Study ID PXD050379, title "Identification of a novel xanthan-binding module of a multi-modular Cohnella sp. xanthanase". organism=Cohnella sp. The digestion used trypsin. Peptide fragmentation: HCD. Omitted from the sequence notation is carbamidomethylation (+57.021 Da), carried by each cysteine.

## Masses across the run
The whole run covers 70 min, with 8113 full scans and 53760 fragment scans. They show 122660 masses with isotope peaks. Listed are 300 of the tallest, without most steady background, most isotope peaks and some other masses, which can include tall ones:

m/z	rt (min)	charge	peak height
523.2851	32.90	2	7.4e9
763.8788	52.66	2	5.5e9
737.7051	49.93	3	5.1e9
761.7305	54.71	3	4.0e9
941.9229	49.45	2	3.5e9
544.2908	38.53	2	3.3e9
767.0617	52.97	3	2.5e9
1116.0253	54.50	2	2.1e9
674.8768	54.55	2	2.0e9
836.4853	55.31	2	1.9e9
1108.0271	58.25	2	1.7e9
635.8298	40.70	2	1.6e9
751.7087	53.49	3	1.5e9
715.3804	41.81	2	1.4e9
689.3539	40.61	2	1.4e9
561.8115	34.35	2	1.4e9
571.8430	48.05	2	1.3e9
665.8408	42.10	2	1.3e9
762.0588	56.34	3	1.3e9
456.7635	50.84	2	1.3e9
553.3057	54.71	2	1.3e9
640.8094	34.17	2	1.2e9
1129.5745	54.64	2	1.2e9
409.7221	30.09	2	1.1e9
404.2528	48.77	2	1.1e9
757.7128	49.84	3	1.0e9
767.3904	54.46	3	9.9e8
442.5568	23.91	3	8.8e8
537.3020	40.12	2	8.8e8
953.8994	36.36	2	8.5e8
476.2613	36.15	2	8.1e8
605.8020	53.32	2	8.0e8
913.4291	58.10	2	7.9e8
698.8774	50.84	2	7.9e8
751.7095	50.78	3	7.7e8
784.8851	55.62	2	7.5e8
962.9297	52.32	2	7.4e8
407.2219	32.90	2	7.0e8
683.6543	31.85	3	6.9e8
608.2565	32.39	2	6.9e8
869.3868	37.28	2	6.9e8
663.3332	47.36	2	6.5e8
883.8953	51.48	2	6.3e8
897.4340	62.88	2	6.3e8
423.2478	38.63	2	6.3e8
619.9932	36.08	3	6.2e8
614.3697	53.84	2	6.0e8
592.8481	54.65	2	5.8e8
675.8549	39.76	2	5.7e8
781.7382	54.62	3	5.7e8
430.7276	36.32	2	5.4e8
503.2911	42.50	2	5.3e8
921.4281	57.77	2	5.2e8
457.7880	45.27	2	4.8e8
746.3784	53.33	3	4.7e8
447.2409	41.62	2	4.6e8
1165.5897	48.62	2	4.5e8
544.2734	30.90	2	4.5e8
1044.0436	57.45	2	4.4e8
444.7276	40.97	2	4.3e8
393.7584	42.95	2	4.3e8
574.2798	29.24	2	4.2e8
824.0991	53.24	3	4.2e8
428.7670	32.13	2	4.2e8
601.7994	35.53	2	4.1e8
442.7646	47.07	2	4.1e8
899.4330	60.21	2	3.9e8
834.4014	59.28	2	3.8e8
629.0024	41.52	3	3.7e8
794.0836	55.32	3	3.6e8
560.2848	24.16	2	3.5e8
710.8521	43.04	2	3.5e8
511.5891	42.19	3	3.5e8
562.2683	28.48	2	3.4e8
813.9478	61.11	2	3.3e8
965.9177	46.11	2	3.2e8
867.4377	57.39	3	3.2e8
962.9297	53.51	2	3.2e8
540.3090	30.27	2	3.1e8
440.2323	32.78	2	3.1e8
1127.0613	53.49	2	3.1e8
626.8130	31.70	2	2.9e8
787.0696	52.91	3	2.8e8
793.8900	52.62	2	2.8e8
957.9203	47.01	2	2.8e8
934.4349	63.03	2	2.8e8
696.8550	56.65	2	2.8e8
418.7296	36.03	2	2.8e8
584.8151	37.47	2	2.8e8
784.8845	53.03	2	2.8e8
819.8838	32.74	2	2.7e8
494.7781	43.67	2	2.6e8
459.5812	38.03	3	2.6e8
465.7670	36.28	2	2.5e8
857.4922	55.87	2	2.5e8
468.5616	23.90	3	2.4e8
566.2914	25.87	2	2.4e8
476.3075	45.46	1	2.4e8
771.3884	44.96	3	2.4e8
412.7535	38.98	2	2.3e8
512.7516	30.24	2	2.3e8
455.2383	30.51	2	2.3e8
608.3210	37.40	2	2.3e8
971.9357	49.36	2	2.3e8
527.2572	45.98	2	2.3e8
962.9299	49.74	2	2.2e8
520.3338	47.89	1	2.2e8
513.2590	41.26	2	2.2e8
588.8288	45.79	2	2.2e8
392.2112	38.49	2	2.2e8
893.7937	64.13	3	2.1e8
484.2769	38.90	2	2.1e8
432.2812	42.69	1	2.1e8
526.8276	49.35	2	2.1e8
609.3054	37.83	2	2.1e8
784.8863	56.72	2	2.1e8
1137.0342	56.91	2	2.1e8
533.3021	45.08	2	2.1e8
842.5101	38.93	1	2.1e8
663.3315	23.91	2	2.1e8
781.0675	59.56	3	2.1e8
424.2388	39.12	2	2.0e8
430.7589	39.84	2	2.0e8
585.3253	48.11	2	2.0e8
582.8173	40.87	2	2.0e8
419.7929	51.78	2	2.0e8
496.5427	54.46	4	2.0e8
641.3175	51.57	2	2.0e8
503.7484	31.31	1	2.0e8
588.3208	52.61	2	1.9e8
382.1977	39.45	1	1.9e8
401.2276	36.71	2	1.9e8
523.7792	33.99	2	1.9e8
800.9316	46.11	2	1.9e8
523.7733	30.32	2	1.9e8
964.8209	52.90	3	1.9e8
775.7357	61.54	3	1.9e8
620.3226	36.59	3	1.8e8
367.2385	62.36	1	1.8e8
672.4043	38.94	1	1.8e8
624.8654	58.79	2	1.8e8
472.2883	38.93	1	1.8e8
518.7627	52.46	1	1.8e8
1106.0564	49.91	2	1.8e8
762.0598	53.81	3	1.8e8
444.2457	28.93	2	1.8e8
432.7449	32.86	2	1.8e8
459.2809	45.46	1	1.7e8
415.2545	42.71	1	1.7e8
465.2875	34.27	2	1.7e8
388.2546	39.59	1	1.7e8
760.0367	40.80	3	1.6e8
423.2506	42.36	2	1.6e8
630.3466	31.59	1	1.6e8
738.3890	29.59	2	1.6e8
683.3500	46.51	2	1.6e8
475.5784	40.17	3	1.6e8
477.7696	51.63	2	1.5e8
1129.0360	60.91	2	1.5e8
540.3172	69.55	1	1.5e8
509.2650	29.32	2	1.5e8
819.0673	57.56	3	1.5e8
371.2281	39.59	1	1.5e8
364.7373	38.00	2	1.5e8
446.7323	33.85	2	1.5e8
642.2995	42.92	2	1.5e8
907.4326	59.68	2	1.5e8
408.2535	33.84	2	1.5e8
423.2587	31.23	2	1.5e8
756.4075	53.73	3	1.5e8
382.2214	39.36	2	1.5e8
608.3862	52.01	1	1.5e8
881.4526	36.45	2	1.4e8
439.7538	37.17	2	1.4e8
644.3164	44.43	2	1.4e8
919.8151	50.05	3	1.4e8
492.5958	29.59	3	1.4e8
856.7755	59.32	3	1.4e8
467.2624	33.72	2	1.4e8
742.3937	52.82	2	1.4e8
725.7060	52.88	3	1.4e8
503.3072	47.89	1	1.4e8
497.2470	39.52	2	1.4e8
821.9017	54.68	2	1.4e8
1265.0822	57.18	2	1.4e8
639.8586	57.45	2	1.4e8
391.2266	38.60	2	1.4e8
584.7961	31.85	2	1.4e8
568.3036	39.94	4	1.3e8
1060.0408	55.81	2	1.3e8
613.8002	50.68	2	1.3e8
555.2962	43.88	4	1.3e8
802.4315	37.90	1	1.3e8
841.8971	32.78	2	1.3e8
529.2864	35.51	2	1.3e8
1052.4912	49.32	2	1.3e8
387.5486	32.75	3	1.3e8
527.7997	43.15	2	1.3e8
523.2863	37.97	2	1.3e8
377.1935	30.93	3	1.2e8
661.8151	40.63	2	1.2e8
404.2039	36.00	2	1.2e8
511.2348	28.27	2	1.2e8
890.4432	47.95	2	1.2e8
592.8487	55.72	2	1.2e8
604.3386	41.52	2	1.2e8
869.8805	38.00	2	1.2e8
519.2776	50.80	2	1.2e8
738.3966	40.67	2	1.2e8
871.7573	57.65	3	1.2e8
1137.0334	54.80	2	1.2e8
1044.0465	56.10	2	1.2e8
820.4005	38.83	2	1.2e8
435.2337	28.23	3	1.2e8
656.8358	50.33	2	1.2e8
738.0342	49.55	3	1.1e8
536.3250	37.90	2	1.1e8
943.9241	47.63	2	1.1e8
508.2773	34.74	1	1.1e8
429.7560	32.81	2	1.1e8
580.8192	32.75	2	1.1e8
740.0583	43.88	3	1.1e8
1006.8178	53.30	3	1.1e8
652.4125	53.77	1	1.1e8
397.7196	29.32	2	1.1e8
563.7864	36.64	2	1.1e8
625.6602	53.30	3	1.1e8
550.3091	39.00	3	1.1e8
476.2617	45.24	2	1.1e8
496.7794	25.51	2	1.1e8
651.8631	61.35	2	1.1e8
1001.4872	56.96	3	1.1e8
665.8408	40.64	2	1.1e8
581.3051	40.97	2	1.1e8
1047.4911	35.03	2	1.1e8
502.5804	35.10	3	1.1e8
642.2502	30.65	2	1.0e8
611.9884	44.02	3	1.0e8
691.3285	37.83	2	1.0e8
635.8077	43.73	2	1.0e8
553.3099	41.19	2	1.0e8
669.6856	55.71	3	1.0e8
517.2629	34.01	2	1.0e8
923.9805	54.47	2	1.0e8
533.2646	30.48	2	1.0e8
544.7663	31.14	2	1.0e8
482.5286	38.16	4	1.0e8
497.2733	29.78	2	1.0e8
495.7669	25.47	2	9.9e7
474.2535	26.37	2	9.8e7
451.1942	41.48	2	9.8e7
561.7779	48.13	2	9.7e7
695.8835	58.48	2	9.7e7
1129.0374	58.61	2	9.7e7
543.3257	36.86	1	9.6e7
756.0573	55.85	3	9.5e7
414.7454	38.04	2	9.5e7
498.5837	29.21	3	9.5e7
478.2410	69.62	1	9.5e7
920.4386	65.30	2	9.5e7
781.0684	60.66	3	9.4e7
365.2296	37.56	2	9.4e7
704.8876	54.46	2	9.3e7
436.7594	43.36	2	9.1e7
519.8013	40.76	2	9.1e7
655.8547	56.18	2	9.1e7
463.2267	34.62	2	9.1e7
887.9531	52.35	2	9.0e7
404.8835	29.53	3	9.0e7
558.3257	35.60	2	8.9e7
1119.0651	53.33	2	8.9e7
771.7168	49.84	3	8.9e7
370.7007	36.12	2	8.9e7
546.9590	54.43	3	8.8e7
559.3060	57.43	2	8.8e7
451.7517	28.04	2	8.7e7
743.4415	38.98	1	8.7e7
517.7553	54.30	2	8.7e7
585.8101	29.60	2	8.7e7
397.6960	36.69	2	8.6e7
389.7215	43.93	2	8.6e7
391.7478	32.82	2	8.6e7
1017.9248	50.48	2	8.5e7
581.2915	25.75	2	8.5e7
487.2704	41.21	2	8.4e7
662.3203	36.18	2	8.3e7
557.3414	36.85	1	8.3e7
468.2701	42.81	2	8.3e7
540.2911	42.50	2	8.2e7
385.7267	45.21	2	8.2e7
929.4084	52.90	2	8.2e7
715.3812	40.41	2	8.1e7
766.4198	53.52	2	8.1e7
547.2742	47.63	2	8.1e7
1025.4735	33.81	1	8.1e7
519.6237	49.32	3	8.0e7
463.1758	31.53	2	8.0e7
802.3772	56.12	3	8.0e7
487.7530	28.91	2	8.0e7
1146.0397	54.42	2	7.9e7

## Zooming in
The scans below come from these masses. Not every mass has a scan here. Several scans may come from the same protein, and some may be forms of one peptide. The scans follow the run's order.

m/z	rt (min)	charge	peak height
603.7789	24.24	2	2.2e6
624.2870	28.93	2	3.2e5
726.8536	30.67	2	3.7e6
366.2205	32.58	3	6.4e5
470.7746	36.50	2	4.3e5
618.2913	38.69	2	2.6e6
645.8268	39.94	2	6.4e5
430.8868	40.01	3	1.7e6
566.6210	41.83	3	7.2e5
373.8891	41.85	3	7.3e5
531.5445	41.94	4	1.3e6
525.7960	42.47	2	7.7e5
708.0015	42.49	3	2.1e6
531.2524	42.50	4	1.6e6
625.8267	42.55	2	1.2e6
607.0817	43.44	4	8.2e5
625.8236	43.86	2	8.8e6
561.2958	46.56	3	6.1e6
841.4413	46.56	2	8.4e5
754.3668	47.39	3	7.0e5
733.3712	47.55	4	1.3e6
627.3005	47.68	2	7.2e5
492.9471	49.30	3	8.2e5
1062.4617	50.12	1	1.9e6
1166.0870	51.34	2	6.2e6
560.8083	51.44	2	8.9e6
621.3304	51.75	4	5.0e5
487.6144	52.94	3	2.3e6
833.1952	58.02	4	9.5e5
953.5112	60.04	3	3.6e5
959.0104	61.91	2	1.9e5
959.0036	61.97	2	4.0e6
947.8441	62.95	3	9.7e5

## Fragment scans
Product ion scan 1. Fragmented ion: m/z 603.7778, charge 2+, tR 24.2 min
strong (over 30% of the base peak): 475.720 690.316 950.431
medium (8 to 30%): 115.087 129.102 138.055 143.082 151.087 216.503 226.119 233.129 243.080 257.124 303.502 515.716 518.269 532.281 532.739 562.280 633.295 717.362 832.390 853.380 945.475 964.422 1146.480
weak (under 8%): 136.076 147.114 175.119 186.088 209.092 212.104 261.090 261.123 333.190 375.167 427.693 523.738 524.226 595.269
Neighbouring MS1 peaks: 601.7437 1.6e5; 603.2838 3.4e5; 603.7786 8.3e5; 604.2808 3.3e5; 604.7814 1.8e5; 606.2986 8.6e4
Assignment: AANPYGDGQASR (prob. 0.99)
Source protein: UDP-N-acetylglucosamine 2-epimerase (non-hydrolyzing) (wecB, A0ABT6TTT3, Cohnella hashimotonis)
Marked peaks:
y1 175.119
y3 333.190
y5 518.269
y6 633.295
y7 690.316
y8 853.380
y9 950.431
y9^2 475.720
y10^2 532.739
b2 143.082
b3 257.124
y10-H2O^2 523.738
y10-NH3^2 524.226
a2 115.087
prec-NH3^2 595.269
internal AN 186.088
internal NP 212.104
internal PY-CO 233.129
internal PY 261.123
internal NPY 375.167
Imm-Y 136.076

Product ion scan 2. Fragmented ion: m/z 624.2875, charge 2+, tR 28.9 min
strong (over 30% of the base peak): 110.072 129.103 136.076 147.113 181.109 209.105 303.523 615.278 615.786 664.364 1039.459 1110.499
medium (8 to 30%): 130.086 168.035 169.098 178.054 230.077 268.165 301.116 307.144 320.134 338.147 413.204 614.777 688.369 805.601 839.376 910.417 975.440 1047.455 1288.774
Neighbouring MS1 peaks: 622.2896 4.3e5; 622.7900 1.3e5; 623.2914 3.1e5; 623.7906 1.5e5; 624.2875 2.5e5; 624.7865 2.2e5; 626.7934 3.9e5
Assignment: HAQ(deam)ANGFSCVR (prob. 0.75)
Source protein: Methionine aminopeptidase (map, A0ABT6TCK9, Cohnella hashimotonis), if the peptide is right
Marked peaks:
y7 839.376
y8 910.417
y9 1039.459
y10 1110.499
b2 209.105
b3 338.147
b3-H2O 320.134
a2 181.109
prec-H2O^2 615.278
Imm-H 110.072

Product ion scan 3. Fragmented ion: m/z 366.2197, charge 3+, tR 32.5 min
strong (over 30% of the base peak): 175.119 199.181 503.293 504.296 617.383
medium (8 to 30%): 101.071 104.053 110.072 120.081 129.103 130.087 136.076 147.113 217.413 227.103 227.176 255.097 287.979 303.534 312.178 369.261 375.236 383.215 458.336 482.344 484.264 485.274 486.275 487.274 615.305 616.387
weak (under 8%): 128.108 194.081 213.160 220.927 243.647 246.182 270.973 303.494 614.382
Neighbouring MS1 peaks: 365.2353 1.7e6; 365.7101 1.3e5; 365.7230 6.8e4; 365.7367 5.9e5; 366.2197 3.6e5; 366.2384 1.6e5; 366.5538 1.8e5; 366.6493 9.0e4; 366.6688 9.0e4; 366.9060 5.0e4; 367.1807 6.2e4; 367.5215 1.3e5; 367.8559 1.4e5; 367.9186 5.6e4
Assignment: RLVLMTAHR (prob. 0.99)
Source protein: UDP-N-acetylglucosamine 2-epimerase (non-hydrolyzing) (wecB, A0ABT6TTT3, Cohnella hashimotonis)
Marked peaks:
y1 175.119
y2 312.178
y3 383.215
y4 484.264
y5 615.305
b3 369.261
b4 482.344
Imm-M 104.053
Imm-H 110.072

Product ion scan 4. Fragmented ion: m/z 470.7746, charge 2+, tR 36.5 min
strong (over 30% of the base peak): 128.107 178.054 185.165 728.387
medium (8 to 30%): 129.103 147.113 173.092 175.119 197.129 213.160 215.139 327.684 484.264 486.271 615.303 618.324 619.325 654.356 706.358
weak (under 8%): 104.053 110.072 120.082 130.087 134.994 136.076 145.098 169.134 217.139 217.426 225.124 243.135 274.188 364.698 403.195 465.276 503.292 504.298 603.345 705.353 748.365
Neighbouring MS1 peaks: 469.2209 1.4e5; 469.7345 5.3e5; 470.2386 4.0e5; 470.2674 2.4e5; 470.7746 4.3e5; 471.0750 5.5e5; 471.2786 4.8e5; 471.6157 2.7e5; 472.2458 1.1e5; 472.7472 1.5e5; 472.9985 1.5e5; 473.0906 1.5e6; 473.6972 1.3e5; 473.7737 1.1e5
Against scan 3, this peptide measures about 156.10 Da lighter. Recurring here: scan 3's y1, y4 and y5. Moved by the same mass: that scan's b3 to 213.160 (b2 here).
Assignment: LVLMTAHR (prob. 0.98)
Source protein: UDP-N-acetylglucosamine 2-epimerase (non-hydrolyzing) (wecB, A0ABT6TTT3, Cohnella hashimotonis)
Marked peaks:
y1 175.119
y4 484.264
y5 615.303
y6 728.387
y6^2 364.698
b2 213.160
a2 185.165
Imm-M 104.053
Imm-H 110.072

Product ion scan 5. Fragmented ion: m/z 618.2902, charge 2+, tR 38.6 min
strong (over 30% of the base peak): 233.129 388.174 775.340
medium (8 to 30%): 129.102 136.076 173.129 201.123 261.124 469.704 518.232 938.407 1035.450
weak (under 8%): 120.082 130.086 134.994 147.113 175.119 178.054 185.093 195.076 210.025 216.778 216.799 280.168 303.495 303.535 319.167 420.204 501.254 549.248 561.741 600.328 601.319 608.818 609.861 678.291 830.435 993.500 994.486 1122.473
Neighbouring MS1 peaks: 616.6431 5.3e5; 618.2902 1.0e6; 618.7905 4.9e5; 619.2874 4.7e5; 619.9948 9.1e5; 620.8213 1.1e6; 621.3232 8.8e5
Assignment: LSPYPEEMNR (prob. 0.99)
Source protein: UDP-N-acetylglucosamine 2-epimerase (non-hydrolyzing) (wecB, A0ABT6TTT3, Cohnella hashimotonis)
Marked peaks:
y1 175.119
y3 420.204
y4 549.248
y5 678.291
y6 775.340
y6^2 388.174
y7 938.407
y7^2 469.704
y8 1035.450
y8^2 518.232
y9 1122.473
y9^2 561.741
b2 201.123
b3-H2O 280.168
a2 173.129
internal SP 185.093
internal PY-CO 233.129
internal PY 261.124
Imm-Y 136.076

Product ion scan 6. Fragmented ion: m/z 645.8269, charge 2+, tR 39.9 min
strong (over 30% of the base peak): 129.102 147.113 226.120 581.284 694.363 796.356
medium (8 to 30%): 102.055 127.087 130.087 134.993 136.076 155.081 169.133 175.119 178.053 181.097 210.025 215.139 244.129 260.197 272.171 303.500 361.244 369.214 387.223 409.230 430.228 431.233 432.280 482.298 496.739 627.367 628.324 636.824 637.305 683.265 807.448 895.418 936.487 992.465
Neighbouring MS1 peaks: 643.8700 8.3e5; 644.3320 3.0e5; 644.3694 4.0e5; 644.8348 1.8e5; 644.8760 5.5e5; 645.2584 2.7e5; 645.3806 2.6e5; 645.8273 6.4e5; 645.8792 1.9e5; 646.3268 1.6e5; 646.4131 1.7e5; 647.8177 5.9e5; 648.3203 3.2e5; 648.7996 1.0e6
Assignment: GPAEEILGDHPR (prob. 0.99)
Source protein: UDP-N-acetylglucosamine 2-epimerase (non-hydrolyzing) (wecB, A0ABT6TTT3, Cohnella hashimotonis)
Marked peaks:
y1 175.119
y2 272.171
y3 409.230
y5 581.284
y6 694.363
y7 807.448
y8 936.487
b2 155.081
b3 226.120
a2 127.087
prec-H2O^2 636.824
prec-NH3^2 637.305
Imm-E 102.055

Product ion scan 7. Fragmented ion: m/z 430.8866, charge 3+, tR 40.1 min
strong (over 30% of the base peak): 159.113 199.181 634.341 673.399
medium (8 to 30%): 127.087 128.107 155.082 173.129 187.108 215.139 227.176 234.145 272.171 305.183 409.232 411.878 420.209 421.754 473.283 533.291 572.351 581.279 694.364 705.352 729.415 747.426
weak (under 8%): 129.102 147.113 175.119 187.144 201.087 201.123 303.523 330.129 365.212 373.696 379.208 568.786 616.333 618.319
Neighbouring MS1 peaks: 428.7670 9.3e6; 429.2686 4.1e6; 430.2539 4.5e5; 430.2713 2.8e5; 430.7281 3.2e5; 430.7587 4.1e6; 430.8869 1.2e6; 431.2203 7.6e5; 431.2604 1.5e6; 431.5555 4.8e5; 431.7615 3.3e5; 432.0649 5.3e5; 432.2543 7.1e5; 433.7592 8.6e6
Same neutral mass as scan 6, at another charge and at about the same time. Recurring here: scan 6's b2, y1, y2, y3, y5 and y6.
Assignment: GPAEEILGDHPR (prob. 0.90)
Source protein: UDP-N-acetylglucosamine 2-epimerase (non-hydrolyzing) (wecB, A0ABT6TTT3, Cohnella hashimotonis)
Marked peaks:
y1 175.119
y2 272.171
y3 409.232
y5 581.279
y6 694.364
y10^2 568.786
y11^3 411.878
b2 155.082
a2 127.087

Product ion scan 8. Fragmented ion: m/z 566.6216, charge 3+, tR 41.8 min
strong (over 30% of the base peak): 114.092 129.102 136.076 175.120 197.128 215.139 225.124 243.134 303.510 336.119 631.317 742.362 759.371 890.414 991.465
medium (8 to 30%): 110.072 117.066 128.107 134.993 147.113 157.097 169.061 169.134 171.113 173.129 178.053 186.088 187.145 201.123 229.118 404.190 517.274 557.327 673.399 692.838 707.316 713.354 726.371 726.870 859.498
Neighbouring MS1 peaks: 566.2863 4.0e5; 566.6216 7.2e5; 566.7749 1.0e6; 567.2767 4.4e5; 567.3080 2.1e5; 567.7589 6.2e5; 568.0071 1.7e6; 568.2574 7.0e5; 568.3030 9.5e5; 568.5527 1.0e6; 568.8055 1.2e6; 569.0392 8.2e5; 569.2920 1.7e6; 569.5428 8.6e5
Assignment: LTVEVAQHLGDNM(ox)VR (prob. 0.90)
Source protein: ATP synthase subunit beta (atpD, A0ABT6TWT1, Cohnella hashimotonis)
Marked peaks:
y1 175.120
y6 707.316
y12^2 692.838
b2 215.139
b2-H2O 197.128
a2 187.145
Imm-H 110.072

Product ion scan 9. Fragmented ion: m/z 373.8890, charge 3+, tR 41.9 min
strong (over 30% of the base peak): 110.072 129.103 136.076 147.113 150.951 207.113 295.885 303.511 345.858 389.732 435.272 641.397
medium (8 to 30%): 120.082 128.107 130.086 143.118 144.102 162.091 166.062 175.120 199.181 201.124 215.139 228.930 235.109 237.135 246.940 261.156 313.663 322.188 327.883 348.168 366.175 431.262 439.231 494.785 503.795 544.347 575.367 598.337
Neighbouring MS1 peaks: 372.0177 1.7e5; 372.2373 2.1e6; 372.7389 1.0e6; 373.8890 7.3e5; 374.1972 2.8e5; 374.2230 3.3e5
Assignment: IEVHPLGIGGK (prob. 0.99)
Source protein: L-arabinose isomerase (araA, A0A3D9KSL4, Cohnella phaseoli)
Marked peaks:
y1 147.113
y3 261.156
y5 431.262
y6 544.347
y7 641.397
y8^2 389.732
y10^2 503.795
y1-H2O 129.103
y1-NH3 130.086
y10-H2O^2 494.785
a2 215.139
internal EVH-H2O 348.168
internal EVH 366.175
Imm-H 110.072

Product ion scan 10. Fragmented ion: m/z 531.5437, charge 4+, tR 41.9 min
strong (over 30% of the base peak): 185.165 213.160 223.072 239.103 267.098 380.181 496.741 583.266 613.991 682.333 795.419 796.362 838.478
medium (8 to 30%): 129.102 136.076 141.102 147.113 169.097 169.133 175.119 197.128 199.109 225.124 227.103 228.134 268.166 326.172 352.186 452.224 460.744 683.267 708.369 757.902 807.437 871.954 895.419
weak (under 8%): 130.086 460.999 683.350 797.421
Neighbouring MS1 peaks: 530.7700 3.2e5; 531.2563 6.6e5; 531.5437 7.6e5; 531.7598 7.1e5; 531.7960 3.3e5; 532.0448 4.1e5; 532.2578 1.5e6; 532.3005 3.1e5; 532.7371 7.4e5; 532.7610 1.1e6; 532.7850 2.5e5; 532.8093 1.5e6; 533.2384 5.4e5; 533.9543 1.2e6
Assignment: VLAPEVVGEEHYAVAQGVKK (prob. 0.90)
Source protein: ATP synthase subunit beta (atpD, A0ABT6TWT1, Cohnella hashimotonis)
Marked peaks:
y1 147.113
y13^2 708.369
y14^2 757.902
y15^2 807.437
y16^2 871.954
y17^3 613.991
y17^4 460.744
b2 213.160
y1-H2O 129.102
y1-NH3 130.086
a2 185.165
Imm-Y 136.076
y17^4 iso1 460.999

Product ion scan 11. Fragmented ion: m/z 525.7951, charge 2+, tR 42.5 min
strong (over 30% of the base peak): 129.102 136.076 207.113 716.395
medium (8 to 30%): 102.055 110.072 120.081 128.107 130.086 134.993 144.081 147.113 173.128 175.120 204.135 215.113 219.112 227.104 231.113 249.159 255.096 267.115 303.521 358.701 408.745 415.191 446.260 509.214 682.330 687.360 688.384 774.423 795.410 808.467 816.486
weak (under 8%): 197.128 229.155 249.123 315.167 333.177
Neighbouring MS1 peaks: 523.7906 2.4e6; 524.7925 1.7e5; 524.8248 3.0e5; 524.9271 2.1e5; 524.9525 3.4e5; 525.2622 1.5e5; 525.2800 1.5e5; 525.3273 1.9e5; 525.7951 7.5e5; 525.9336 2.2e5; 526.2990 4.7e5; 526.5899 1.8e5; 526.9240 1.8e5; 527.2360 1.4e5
Assignment: SFKEILEGK (prob. 0.99)
Source protein: ATP synthase subunit beta (atpD, A0ABT6TWT1, Cohnella hashimotonis)
Marked peaks:
y1 147.113
y2 204.135
y3 333.177
y4 446.260
y6 688.384
y7 816.486
y7^2 408.745
y1-H2O 129.102
y1-NH3 130.086
y3-H2O 315.167
a2 207.113
Imm-E 102.055
Imm-F 120.081

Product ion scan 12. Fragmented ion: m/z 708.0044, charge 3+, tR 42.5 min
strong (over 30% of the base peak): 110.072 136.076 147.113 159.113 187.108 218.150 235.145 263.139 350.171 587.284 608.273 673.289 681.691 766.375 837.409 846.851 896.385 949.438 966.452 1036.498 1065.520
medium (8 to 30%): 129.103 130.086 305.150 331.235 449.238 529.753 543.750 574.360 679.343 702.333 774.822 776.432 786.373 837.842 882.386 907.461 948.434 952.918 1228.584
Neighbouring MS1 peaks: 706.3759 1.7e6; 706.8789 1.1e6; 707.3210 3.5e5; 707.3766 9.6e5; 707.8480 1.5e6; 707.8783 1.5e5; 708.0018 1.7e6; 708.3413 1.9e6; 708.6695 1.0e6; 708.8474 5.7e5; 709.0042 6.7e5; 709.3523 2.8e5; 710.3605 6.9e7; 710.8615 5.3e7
Assignment: TREGNDLYHEMSDSGVIAK (prob. 0.99)
Source protein: ATP synthase subunit beta (atpD, A0ABT6TWT1, Cohnella hashimotonis)
Marked peaks:
y1 147.113
y2 218.150
y3 331.235
y6 574.360
y9 907.461
y10 1036.498
y11^2 587.284
b6 673.289
b7 786.373
b8 949.438
b9^2 543.750
b10^2 608.273
b13^2 774.822
b15^2 846.851
b16^2 896.385
b17^2 952.918
y1-H2O 129.103
y1-NH3 130.086
b15-H2O^2 837.842
Imm-H 110.072
Imm-Y 136.076

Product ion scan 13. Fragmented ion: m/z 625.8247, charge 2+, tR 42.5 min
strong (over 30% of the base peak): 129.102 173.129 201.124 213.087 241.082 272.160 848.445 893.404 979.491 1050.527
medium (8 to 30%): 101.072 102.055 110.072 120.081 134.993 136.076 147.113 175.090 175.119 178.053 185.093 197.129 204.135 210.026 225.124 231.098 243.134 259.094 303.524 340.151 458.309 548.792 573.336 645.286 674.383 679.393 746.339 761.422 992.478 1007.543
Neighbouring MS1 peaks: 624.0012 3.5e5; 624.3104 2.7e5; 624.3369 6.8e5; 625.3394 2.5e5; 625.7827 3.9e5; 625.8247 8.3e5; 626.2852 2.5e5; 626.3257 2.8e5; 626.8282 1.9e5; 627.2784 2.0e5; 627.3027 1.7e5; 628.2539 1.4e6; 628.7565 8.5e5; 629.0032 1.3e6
Assignment: TVAMSSTDGLIR (prob. 0.99)
Source protein: ATP synthase subunit beta (atpD, A0ABT6TWT1, Cohnella hashimotonis)
Marked peaks:
y1 175.119
y4 458.309
y5 573.336
y6 674.383
y7 761.422
y8 848.445
y9 979.491
y10 1050.527
b2 201.124
b3 272.160
a2 173.129

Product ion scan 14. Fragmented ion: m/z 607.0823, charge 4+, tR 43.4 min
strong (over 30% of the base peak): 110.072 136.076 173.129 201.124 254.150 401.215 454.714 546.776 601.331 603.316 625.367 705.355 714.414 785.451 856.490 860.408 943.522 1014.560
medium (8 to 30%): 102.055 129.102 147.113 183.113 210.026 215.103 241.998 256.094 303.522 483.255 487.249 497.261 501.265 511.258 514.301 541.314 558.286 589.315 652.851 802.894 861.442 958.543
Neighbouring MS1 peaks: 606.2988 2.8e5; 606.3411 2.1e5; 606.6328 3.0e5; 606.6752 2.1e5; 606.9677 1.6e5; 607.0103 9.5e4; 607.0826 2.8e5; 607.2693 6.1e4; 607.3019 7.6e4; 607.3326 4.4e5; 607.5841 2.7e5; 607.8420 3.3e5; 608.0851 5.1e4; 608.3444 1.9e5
Assignment: no confident match

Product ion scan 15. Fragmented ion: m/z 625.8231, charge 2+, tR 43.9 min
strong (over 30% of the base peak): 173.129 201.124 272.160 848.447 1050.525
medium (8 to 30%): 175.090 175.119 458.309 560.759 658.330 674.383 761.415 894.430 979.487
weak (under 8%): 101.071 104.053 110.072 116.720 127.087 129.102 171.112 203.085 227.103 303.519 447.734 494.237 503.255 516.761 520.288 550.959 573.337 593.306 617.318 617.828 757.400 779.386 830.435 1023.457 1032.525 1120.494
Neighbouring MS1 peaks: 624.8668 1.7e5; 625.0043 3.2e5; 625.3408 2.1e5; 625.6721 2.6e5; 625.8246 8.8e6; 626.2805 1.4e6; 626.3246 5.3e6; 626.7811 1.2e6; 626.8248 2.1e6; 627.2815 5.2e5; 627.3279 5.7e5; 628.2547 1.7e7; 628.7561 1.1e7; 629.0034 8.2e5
The same precursor as scan 13. Shared peaks include scan 13's y1, y4, y5, y6, y7, y8, y9 and y10.
Assignment: TVAMSSTDGLIR (prob. 0.99)
Source protein: ATP synthase subunit beta (atpD, A0ABT6TWT1, Cohnella hashimotonis)
Marked peaks:
y1 175.119
y4 458.309
y5 573.337
y6 674.383
y7 761.415
y8 848.447
y9 979.487
y10 1050.525
b2 201.124
b3 272.160
y8-H2O 830.435
y10-H2O^2 516.761
a2 173.129
internal VA 171.112
internal AM-CO 175.090
internal AM 203.085
Imm-M 104.053

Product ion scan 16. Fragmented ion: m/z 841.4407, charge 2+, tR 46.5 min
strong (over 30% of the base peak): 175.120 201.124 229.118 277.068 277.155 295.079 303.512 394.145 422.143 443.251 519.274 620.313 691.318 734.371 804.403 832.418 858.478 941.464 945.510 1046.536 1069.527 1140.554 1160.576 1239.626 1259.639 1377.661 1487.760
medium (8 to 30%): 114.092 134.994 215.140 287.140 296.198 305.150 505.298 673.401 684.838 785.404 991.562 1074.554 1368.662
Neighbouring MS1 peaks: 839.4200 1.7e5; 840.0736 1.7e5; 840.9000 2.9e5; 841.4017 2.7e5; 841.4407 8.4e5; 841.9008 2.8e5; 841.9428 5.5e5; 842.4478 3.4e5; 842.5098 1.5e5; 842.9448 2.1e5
Against scan 8, this peptide measures about 15.98 Da lighter. Shared peaks include that scan's b2 and y1. Moved by the same mass, divided by the ion's charge: that scan's y12^2 to 684.838.
Assignment: LTVEVAQHLGDNMVR (prob. 0.99)
Source protein: ATP synthase subunit beta (atpD, A0ABT6TWT1, Cohnella hashimotonis)
Marked peaks:
y1 175.120
y4 519.274
y6 691.318
y7 804.403
y8 941.464
y9 1069.527
y10 1140.554
y11 1239.626
y11^2 620.313
y12 1368.662
y12^2 684.838
y13^2 734.371
b2 215.140
b4 443.251
b9 991.562
b3-H2O 296.198
b12-H2O 1259.639
prec-H2O^2 832.418
internal TV 201.124
internal VE 229.118

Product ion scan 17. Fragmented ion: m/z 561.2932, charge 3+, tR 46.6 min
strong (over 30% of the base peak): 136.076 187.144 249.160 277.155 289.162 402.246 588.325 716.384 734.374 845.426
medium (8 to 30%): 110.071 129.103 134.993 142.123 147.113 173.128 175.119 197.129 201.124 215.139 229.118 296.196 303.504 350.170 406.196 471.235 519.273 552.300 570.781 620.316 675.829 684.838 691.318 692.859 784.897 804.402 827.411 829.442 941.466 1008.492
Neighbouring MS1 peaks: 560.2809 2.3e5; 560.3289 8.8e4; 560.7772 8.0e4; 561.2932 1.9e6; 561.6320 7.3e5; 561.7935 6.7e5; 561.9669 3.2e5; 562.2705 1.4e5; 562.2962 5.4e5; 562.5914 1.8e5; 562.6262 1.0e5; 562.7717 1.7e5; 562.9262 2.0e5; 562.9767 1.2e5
Same neutral mass as scan 16, at another charge and at about the same time. Recurring here: scan 16's y1, y4, y6, y7, y8, y11^2, y12^2 and y13^2.
Assignment: LTVEVAQHLGDNMVR (prob. 0.99)
Source protein: ATP synthase subunit beta (atpD, A0ABT6TWT1, Cohnella hashimotonis)
Marked peaks:
y1 175.119
y4 519.273
y6 691.318
y7 804.402
y8 941.466
y8^2 471.235
y10^2 570.781
y11^2 620.316
y12^2 684.838
y13^2 734.374
y14^2 784.897
b2 215.139
y12-H2O^2 675.829
b2-H2O 197.129
b3-H2O 296.196
a2 187.144
Imm-H 110.071

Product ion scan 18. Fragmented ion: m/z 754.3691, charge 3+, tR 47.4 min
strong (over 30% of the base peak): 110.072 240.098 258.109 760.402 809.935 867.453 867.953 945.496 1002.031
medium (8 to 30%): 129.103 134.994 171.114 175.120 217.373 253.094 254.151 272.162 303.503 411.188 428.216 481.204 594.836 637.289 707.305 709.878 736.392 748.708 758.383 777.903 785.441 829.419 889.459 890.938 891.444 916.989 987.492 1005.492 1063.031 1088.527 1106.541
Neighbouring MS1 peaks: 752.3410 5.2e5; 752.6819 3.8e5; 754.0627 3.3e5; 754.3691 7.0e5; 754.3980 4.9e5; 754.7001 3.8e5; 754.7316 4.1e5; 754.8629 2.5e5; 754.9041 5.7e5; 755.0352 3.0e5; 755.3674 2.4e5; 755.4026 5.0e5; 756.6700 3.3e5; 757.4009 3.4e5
Assignment: HDDLPEPAFHNVGSIEGAVEK (prob. 0.90)
Source protein: ATP synthase subunit beta (atpD, A0ABT6TWT1, Cohnella hashimotonis)
Marked peaks:
y9 889.459
y15^2 777.903
y17^2 890.938
b2 253.094
b4 481.204
b6 707.305
b11^2 637.289
y1-H2O 129.103
Imm-H 110.072
y17^2 iso1 891.444

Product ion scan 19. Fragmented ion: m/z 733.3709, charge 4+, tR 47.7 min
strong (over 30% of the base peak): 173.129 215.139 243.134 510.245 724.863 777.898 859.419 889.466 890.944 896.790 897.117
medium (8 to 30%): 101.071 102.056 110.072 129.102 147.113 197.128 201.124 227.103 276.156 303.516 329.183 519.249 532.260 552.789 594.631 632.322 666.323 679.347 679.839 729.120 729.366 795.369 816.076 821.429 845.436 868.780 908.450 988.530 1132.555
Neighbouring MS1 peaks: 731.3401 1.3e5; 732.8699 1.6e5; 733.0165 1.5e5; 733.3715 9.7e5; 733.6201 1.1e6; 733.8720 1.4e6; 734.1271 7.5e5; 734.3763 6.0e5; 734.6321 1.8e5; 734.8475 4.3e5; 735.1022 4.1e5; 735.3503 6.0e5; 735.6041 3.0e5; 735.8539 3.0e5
Against scan 18, this peptide measures about 669.37 Da heavier. Recurring here: scan 18's y9, y15^2 and y17^2.
Assignment: EILEGKHDDLPEPAFHNVGSIEGAVEK (prob. 0.90)
Source protein: ATP synthase subunit beta (atpD, A0ABT6TWT1, Cohnella hashimotonis)
Marked peaks:
y1 147.113
y2 276.156
y6 632.322
y9 889.466
y10 988.530
y14^2 729.366
y15^2 777.898
y17^2 890.944
y23^3 816.076
y25^3 896.790
b2 243.134
b9^2 519.249
y1-H2O 129.102
b9-H2O^2 510.245
b10-H2O 1132.555
b12-H2O^2 679.839
a1 102.056
a2 215.139
prec-NH3^4 729.120
internal SI-CO 173.129
internal SI 201.124
internal PE 227.103
Imm-H 110.072

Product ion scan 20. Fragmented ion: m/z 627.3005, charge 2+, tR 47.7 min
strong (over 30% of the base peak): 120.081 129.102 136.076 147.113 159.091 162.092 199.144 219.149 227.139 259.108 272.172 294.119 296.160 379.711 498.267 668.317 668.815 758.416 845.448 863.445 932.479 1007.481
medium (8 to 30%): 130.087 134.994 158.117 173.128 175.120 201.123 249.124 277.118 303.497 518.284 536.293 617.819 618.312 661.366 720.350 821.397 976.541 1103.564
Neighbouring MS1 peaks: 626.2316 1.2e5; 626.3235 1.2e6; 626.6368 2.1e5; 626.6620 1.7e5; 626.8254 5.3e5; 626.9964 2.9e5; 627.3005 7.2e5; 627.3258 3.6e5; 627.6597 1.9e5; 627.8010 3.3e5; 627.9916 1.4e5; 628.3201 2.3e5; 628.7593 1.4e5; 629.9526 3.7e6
Assignment: none found

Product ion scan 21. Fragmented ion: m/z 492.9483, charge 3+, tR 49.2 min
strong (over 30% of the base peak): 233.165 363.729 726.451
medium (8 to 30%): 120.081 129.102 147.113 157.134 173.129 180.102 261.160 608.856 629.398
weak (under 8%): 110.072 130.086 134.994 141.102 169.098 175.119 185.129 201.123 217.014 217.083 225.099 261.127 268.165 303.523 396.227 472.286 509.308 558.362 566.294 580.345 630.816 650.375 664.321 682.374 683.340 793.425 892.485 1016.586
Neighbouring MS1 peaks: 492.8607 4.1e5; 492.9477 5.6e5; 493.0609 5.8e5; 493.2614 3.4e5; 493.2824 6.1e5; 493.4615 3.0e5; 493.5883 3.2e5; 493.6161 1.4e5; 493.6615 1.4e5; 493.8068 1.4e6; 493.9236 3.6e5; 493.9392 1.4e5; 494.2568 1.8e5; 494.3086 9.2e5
Assignment: IM(ox)SIFGVRPEAIK (prob. 0.90)
Source protein: UDP-N-acetylglucosamine 2-epimerase (non-hydrolyzing) (wecB, A0ABT6TTT3, Cohnella hashimotonis)
Marked peaks:
y1 147.113
y9 1016.586
y11^2 608.856
y12^2 682.374
b2 261.127
y1-H2O 129.102
y1-NH3 130.086
y12-CH4SO^2 650.375
Imm-F 120.081

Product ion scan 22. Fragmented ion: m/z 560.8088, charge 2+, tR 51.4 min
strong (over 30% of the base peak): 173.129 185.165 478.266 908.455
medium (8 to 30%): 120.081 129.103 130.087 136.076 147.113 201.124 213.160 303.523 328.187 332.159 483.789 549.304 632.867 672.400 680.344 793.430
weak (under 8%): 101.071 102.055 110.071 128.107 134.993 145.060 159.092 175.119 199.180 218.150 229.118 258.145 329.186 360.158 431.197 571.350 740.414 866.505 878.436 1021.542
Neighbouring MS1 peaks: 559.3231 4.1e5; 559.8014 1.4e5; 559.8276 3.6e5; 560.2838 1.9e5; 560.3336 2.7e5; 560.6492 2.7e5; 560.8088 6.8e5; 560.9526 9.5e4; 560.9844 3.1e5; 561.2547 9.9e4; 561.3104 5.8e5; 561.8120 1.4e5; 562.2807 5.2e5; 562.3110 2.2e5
Assignment: VIDLMAPYAK (prob. 0.99)
Source protein: ATP synthase subunit beta (atpD, A0ABT6TWT1, Cohnella hashimotonis)
Marked peaks:
y1 147.113
y2 218.150
y4 478.266
y5 549.304
y6 680.344
y7 793.430
y8 908.455
y9 1021.542
b2 213.160
b3 328.187
y1-H2O 129.103
y1-NH3 130.087
y2-NH3 201.124
y6-NH3^2 332.159
a2 185.165
internal ID 229.118
internal DLM 360.158
internal DLMA 431.197
Imm-Y 136.076

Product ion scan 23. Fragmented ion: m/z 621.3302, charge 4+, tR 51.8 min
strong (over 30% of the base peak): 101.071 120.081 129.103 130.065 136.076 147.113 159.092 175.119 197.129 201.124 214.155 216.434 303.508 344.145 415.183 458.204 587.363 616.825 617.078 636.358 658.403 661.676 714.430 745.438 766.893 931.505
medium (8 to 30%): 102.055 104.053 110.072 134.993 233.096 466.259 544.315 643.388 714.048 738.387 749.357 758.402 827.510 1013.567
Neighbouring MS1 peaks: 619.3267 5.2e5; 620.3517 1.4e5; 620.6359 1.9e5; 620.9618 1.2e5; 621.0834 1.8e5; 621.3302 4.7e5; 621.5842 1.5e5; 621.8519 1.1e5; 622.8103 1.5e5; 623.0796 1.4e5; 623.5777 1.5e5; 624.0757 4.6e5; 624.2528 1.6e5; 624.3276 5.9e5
Assignment: QLTGVLADAHFAPTQWSAGNLRK at M+1 (prob. 0.80) or Q(deam)LTGVLADAHFAPTQWSAGNLRK (prob. 0.10)
Either deamidation, or the instrument picked a heavier isotope.
Source protein: UDP-N-acetylglucosamine 2-epimerase (non-hydrolyzing) (wecB, A0ABT6TTT3, Cohnella hashimotonis)
Marked peaks, taking the likeliest candidate:
y1 147.113
y5 587.363
y6 658.403
y7 745.438
y8 931.505
y8^2 466.259
y13^2 738.387
y18^3 661.676
y1-H2O 129.103
b15-H2O^2 766.893
a1 101.071
a2 214.155
prec-NH3^4 616.825
Imm-H 110.072
Imm-F 120.081
Imm-W 159.092
prec-NH3^4 iso1 617.078

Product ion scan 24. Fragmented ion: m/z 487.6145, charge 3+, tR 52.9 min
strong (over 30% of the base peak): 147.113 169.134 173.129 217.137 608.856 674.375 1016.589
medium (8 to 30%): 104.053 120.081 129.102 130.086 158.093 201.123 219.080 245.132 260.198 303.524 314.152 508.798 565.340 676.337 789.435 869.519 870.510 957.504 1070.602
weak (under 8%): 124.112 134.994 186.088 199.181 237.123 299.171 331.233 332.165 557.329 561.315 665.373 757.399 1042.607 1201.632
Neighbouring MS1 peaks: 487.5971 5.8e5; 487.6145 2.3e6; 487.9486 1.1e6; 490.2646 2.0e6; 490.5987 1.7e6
Against scan 21, this peptide measures about 16.00 Da lighter. Recurring here: scan 21's y1, y9 and y11^2. Shifted by that mass, divided by the ion's charge: that scan's b2 to 245.132, y12^2 to 674.375.
Assignment: IMSIFGVRPEAIK (prob. 0.99)
Source protein: UDP-N-acetylglucosamine 2-epimerase (non-hydrolyzing) (wecB, A0ABT6TTT3, Cohnella hashimotonis)
Marked peaks:
y1 147.113
y2 260.198
y3 331.233
y5 557.329
y8 869.519
y9 1016.589
y9^2 508.798
y10^2 565.340
y11^2 608.856
y12^2 674.375
b2 245.132
b3 332.165
b11 1201.632
y1-H2O 129.102
y1-NH3 130.086
y12-H2O^2 665.373
b3-H2O 314.152
a2 217.137
internal SI-CO 173.129
internal SI 201.123
internal MS 219.080
Imm-M 104.053
Imm-F 120.081

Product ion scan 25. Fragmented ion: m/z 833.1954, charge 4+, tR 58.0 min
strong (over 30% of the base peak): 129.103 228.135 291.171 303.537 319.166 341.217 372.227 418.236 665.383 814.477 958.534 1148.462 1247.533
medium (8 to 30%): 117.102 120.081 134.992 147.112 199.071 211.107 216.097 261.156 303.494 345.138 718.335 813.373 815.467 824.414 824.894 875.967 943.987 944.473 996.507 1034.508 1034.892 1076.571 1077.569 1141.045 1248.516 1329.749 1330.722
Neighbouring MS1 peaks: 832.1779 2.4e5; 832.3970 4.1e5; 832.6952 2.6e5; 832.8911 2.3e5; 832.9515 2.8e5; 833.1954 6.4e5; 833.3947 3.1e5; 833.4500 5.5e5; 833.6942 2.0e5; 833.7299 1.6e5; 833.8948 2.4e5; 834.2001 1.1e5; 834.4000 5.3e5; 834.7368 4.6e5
Assignment: VQLFLSQPLHVAEAFNGM(ox)PGVYVPVKDTVR at M+2 (prob. 0.35) or VQLFLSQPLHVAEAFN(deam)GM(ox)PGVYVPVKDTVR at M+1 (prob. 0.20)
Either deamidation, or the instrument picked a heavier isotope.
Source protein: ATP synthase subunit beta (atpD, A0ABT6TWT1, Cohnella hashimotonis), if the peptide is right
Marked peaks, taking the likeliest candidate:
y7 814.477
y12 1329.749
y12^2 665.383
y15^2 824.414
y27^3 996.507
b2 228.135
b3 341.217
b2-NH3 211.107
Imm-F 120.081

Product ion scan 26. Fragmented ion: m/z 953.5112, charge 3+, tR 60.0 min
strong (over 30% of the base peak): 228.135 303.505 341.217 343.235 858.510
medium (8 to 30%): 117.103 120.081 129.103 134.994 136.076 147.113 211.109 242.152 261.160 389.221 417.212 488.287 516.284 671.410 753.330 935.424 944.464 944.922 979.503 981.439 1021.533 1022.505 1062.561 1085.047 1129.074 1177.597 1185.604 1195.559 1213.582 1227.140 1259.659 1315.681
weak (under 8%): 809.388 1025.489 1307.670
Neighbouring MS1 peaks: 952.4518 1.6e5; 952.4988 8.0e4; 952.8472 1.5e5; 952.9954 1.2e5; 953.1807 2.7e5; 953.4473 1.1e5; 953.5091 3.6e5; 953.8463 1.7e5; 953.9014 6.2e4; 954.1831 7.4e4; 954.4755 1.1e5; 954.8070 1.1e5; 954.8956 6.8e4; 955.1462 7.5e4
Assignment: VQLFLSQPLHVAEAFN(deam)GM(ox)PGVYVPVK at M+1 (prob. 0.90)
Source protein: ATP synthase subunit beta (atpD, A0ABT6TWT1, Cohnella hashimotonis)
Marked peaks:
y1 147.113
y3 343.235
y8 858.510
y10 1062.561
y11 1177.597
y19^2 1021.533
y21^2 1129.074
y22^2 1185.604
y24^2 1315.681
b2 228.135
b3 341.217
b4 488.287
y1-H2O 129.103
b2-NH3 211.109
internal QL 242.152
internal LF 261.160
internal QLF 389.221
internal PGVY 417.212
internal PGVYV 516.284
Imm-F 120.081
Imm-Y 136.076

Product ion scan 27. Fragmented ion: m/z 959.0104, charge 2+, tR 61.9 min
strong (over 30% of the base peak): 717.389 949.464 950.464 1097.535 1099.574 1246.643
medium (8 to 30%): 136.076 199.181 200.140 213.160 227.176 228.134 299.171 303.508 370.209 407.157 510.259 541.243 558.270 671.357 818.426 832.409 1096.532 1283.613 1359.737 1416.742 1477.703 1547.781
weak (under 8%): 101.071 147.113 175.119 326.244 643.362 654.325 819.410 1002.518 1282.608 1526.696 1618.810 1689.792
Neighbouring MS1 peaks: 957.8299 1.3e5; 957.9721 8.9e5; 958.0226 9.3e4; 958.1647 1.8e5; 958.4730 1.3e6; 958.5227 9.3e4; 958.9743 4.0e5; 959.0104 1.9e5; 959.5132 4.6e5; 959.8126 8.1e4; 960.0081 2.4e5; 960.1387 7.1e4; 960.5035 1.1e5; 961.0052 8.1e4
Assignment: NIAAMGIFPAVDPLASSSR (prob. 0.90)
Source protein: ATP synthase subunit beta (atpD, A0ABT6TWT1, Cohnella hashimotonis)
Marked peaks:
y1 175.119
y7 717.389
y8 832.409
y10 1002.518
y11 1099.574
y12 1246.643
y13 1359.737
y14 1416.742
y15 1547.781
y16 1618.810
b2 228.134
b3 299.171
b4 370.209
b6 558.270
b7 671.357
b8 818.426
b6-NH3 541.243
b7-NH3 654.325
a2 200.140
a7 643.362

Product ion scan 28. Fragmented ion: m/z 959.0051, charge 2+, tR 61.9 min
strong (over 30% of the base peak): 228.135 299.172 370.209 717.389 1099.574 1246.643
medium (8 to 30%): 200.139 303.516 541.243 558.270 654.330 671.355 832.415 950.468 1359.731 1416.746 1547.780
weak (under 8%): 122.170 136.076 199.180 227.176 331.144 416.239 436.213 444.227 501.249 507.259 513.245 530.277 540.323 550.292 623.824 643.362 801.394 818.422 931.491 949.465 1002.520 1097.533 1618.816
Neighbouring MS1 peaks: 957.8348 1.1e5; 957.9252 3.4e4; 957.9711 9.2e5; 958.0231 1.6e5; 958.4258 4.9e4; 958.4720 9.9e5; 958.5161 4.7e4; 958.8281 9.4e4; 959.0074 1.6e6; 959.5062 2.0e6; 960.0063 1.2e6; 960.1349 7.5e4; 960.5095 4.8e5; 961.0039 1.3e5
The same precursor as scan 27 and at about the same time. Recurring here: scan 27's y8, y10, y11, y12, y13, y14, y15 and y16.
Assignment: NIAAMGIFPAVDPLASSSR (prob. 0.99)
Source protein: ATP synthase subunit beta (atpD, A0ABT6TWT1, Cohnella hashimotonis)
Marked peaks:
y4 436.213
y7 717.389
y8 832.415
y9 931.491
y10 1002.520
y11 1099.574
y11^2 550.292
y12 1246.643
y12^2 623.824
y13 1359.731
y14 1416.746
y15 1547.780
y16 1618.816
b2 228.135
b3 299.172
b4 370.209
b5 501.249
b6 558.270
b7 671.355
b8 818.422
b6-NH3 541.243
b7-NH3 654.330
b8-NH3 801.394
a2 200.139
a6 530.277
a7 643.362
internal AAMG 331.144

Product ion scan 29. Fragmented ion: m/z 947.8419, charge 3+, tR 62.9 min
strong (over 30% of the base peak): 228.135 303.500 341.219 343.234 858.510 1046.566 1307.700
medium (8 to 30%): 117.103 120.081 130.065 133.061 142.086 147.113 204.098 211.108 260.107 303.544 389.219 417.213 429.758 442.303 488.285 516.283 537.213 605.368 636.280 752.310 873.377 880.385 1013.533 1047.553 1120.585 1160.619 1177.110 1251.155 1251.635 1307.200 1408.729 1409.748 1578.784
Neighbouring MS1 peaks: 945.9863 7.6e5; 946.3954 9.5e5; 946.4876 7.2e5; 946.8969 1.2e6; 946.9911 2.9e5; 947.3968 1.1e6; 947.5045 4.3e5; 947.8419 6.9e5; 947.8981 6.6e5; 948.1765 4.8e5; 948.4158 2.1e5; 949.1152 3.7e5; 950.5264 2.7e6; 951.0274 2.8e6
Assignment: VQLFLSQPLHVAEAFNGMPGVYVPVK at M+1 (prob. 0.98)
Source protein: ATP synthase subunit beta (atpD, A0ABT6TWT1, Cohnella hashimotonis)
Marked peaks:
y1 147.113
y3 343.234
y4 442.303
y5 605.368
y8 858.510
y8^2 429.758
y10 1046.566
y11 1160.619
y12 1307.700
y15 1578.784
y21^2 1120.585
y22^2 1177.110
y24^2 1307.200
b2 228.135
b3 341.219
b4 488.285
b2-NH3 211.108
internal QLF 389.219
internal PGVY 417.213
internal PGVYV 516.283
Imm-F 120.081

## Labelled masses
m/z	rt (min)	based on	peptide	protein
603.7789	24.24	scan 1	AANPYGDGQASR	wecB
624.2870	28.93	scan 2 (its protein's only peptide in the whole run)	HAQ(deam)ANGFSCVR (uncertain)	map, if the peptide is right (rests on one peptide)
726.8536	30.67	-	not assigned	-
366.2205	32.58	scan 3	RLVLMTAHR	wecB
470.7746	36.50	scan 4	LVLMTAHR	wecB
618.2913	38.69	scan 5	LSPYPEEMNR	wecB
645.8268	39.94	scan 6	GPAEEILGDHPR	wecB
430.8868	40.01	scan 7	GPAEEILGDHPR	wecB
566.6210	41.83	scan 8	LTVEVAQHLGDNM(ox)VR	atpD
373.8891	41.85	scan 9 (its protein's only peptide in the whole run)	IEVHPLGIGGK	araA (rests on one peptide)
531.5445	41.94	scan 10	VLAPEVVGEEHYAVAQGVKK	atpD
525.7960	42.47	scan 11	SFKEILEGK	atpD
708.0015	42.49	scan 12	TREGNDLYHEMSDSGVIAK	atpD
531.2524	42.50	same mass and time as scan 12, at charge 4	TREGNDLYHEMSDSGVIAK	atpD
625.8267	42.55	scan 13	TVAMSSTDGLIR	atpD
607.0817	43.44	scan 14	not assigned	-
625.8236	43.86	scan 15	TVAMSSTDGLIR	atpD
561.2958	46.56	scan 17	LTVEVAQHLGDNMVR	atpD
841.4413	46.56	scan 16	LTVEVAQHLGDNMVR	atpD
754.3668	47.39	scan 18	HDDLPEPAFHNVGSIEGAVEK	atpD
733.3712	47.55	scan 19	EILEGKHDDLPEPAFHNVGSIEGAVEK	atpD
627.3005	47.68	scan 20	not assigned	-
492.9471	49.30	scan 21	IM(ox)SIFGVRPEAIK	wecB
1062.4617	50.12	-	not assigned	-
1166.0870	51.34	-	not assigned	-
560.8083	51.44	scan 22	VIDLMAPYAK	atpD
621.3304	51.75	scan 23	QLTGVLADAHFAPTQWSAGNLRK at M+1 (uncertain)	wecB
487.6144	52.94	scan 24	IMSIFGVRPEAIK	wecB
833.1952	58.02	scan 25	VQLFLSQPLHVAEAFNGM(ox)PGVYVPVKDTVR at M+2 (only a guess)	atpD, if the peptide is right
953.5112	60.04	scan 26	VQLFLSQPLHVAEAFN(deam)GM(ox)PGVYVPVK at M+1	atpD
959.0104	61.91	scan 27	NIAAMGIFPAVDPLASSSR	atpD
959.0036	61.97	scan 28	NIAAMGIFPAVDPLASSSR	atpD
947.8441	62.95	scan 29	VQLFLSQPLHVAEAFNGMPGVYVPVK at M+1	atpD

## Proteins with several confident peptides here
- Scans 1, 3, 4, 5, 6, 7, 21, 23 and 24: 7 peptides of UDP-N-acetylglucosamine 2-epimerase (non-hydrolyzing) (wecB, A0ABT6TTT3, Cohnella hashimotonis). These scans cover residues 6-18, 130-162, 201-209, 248-259 and 347-358 of its 379 residues.
- Scans 8, 10, 11, 12, 13, 15, 16, 17, 18, 19, 22, 26, 27, 28 and 29: 10 peptides of ATP synthase subunit beta (atpD, A0ABT6TWT1, Cohnella hashimotonis). These scans cover residues 42-68, 136-145, 187-205, 329-367, 401-426 and 431-460 of its 468 residues. Scan 25 may belong here too.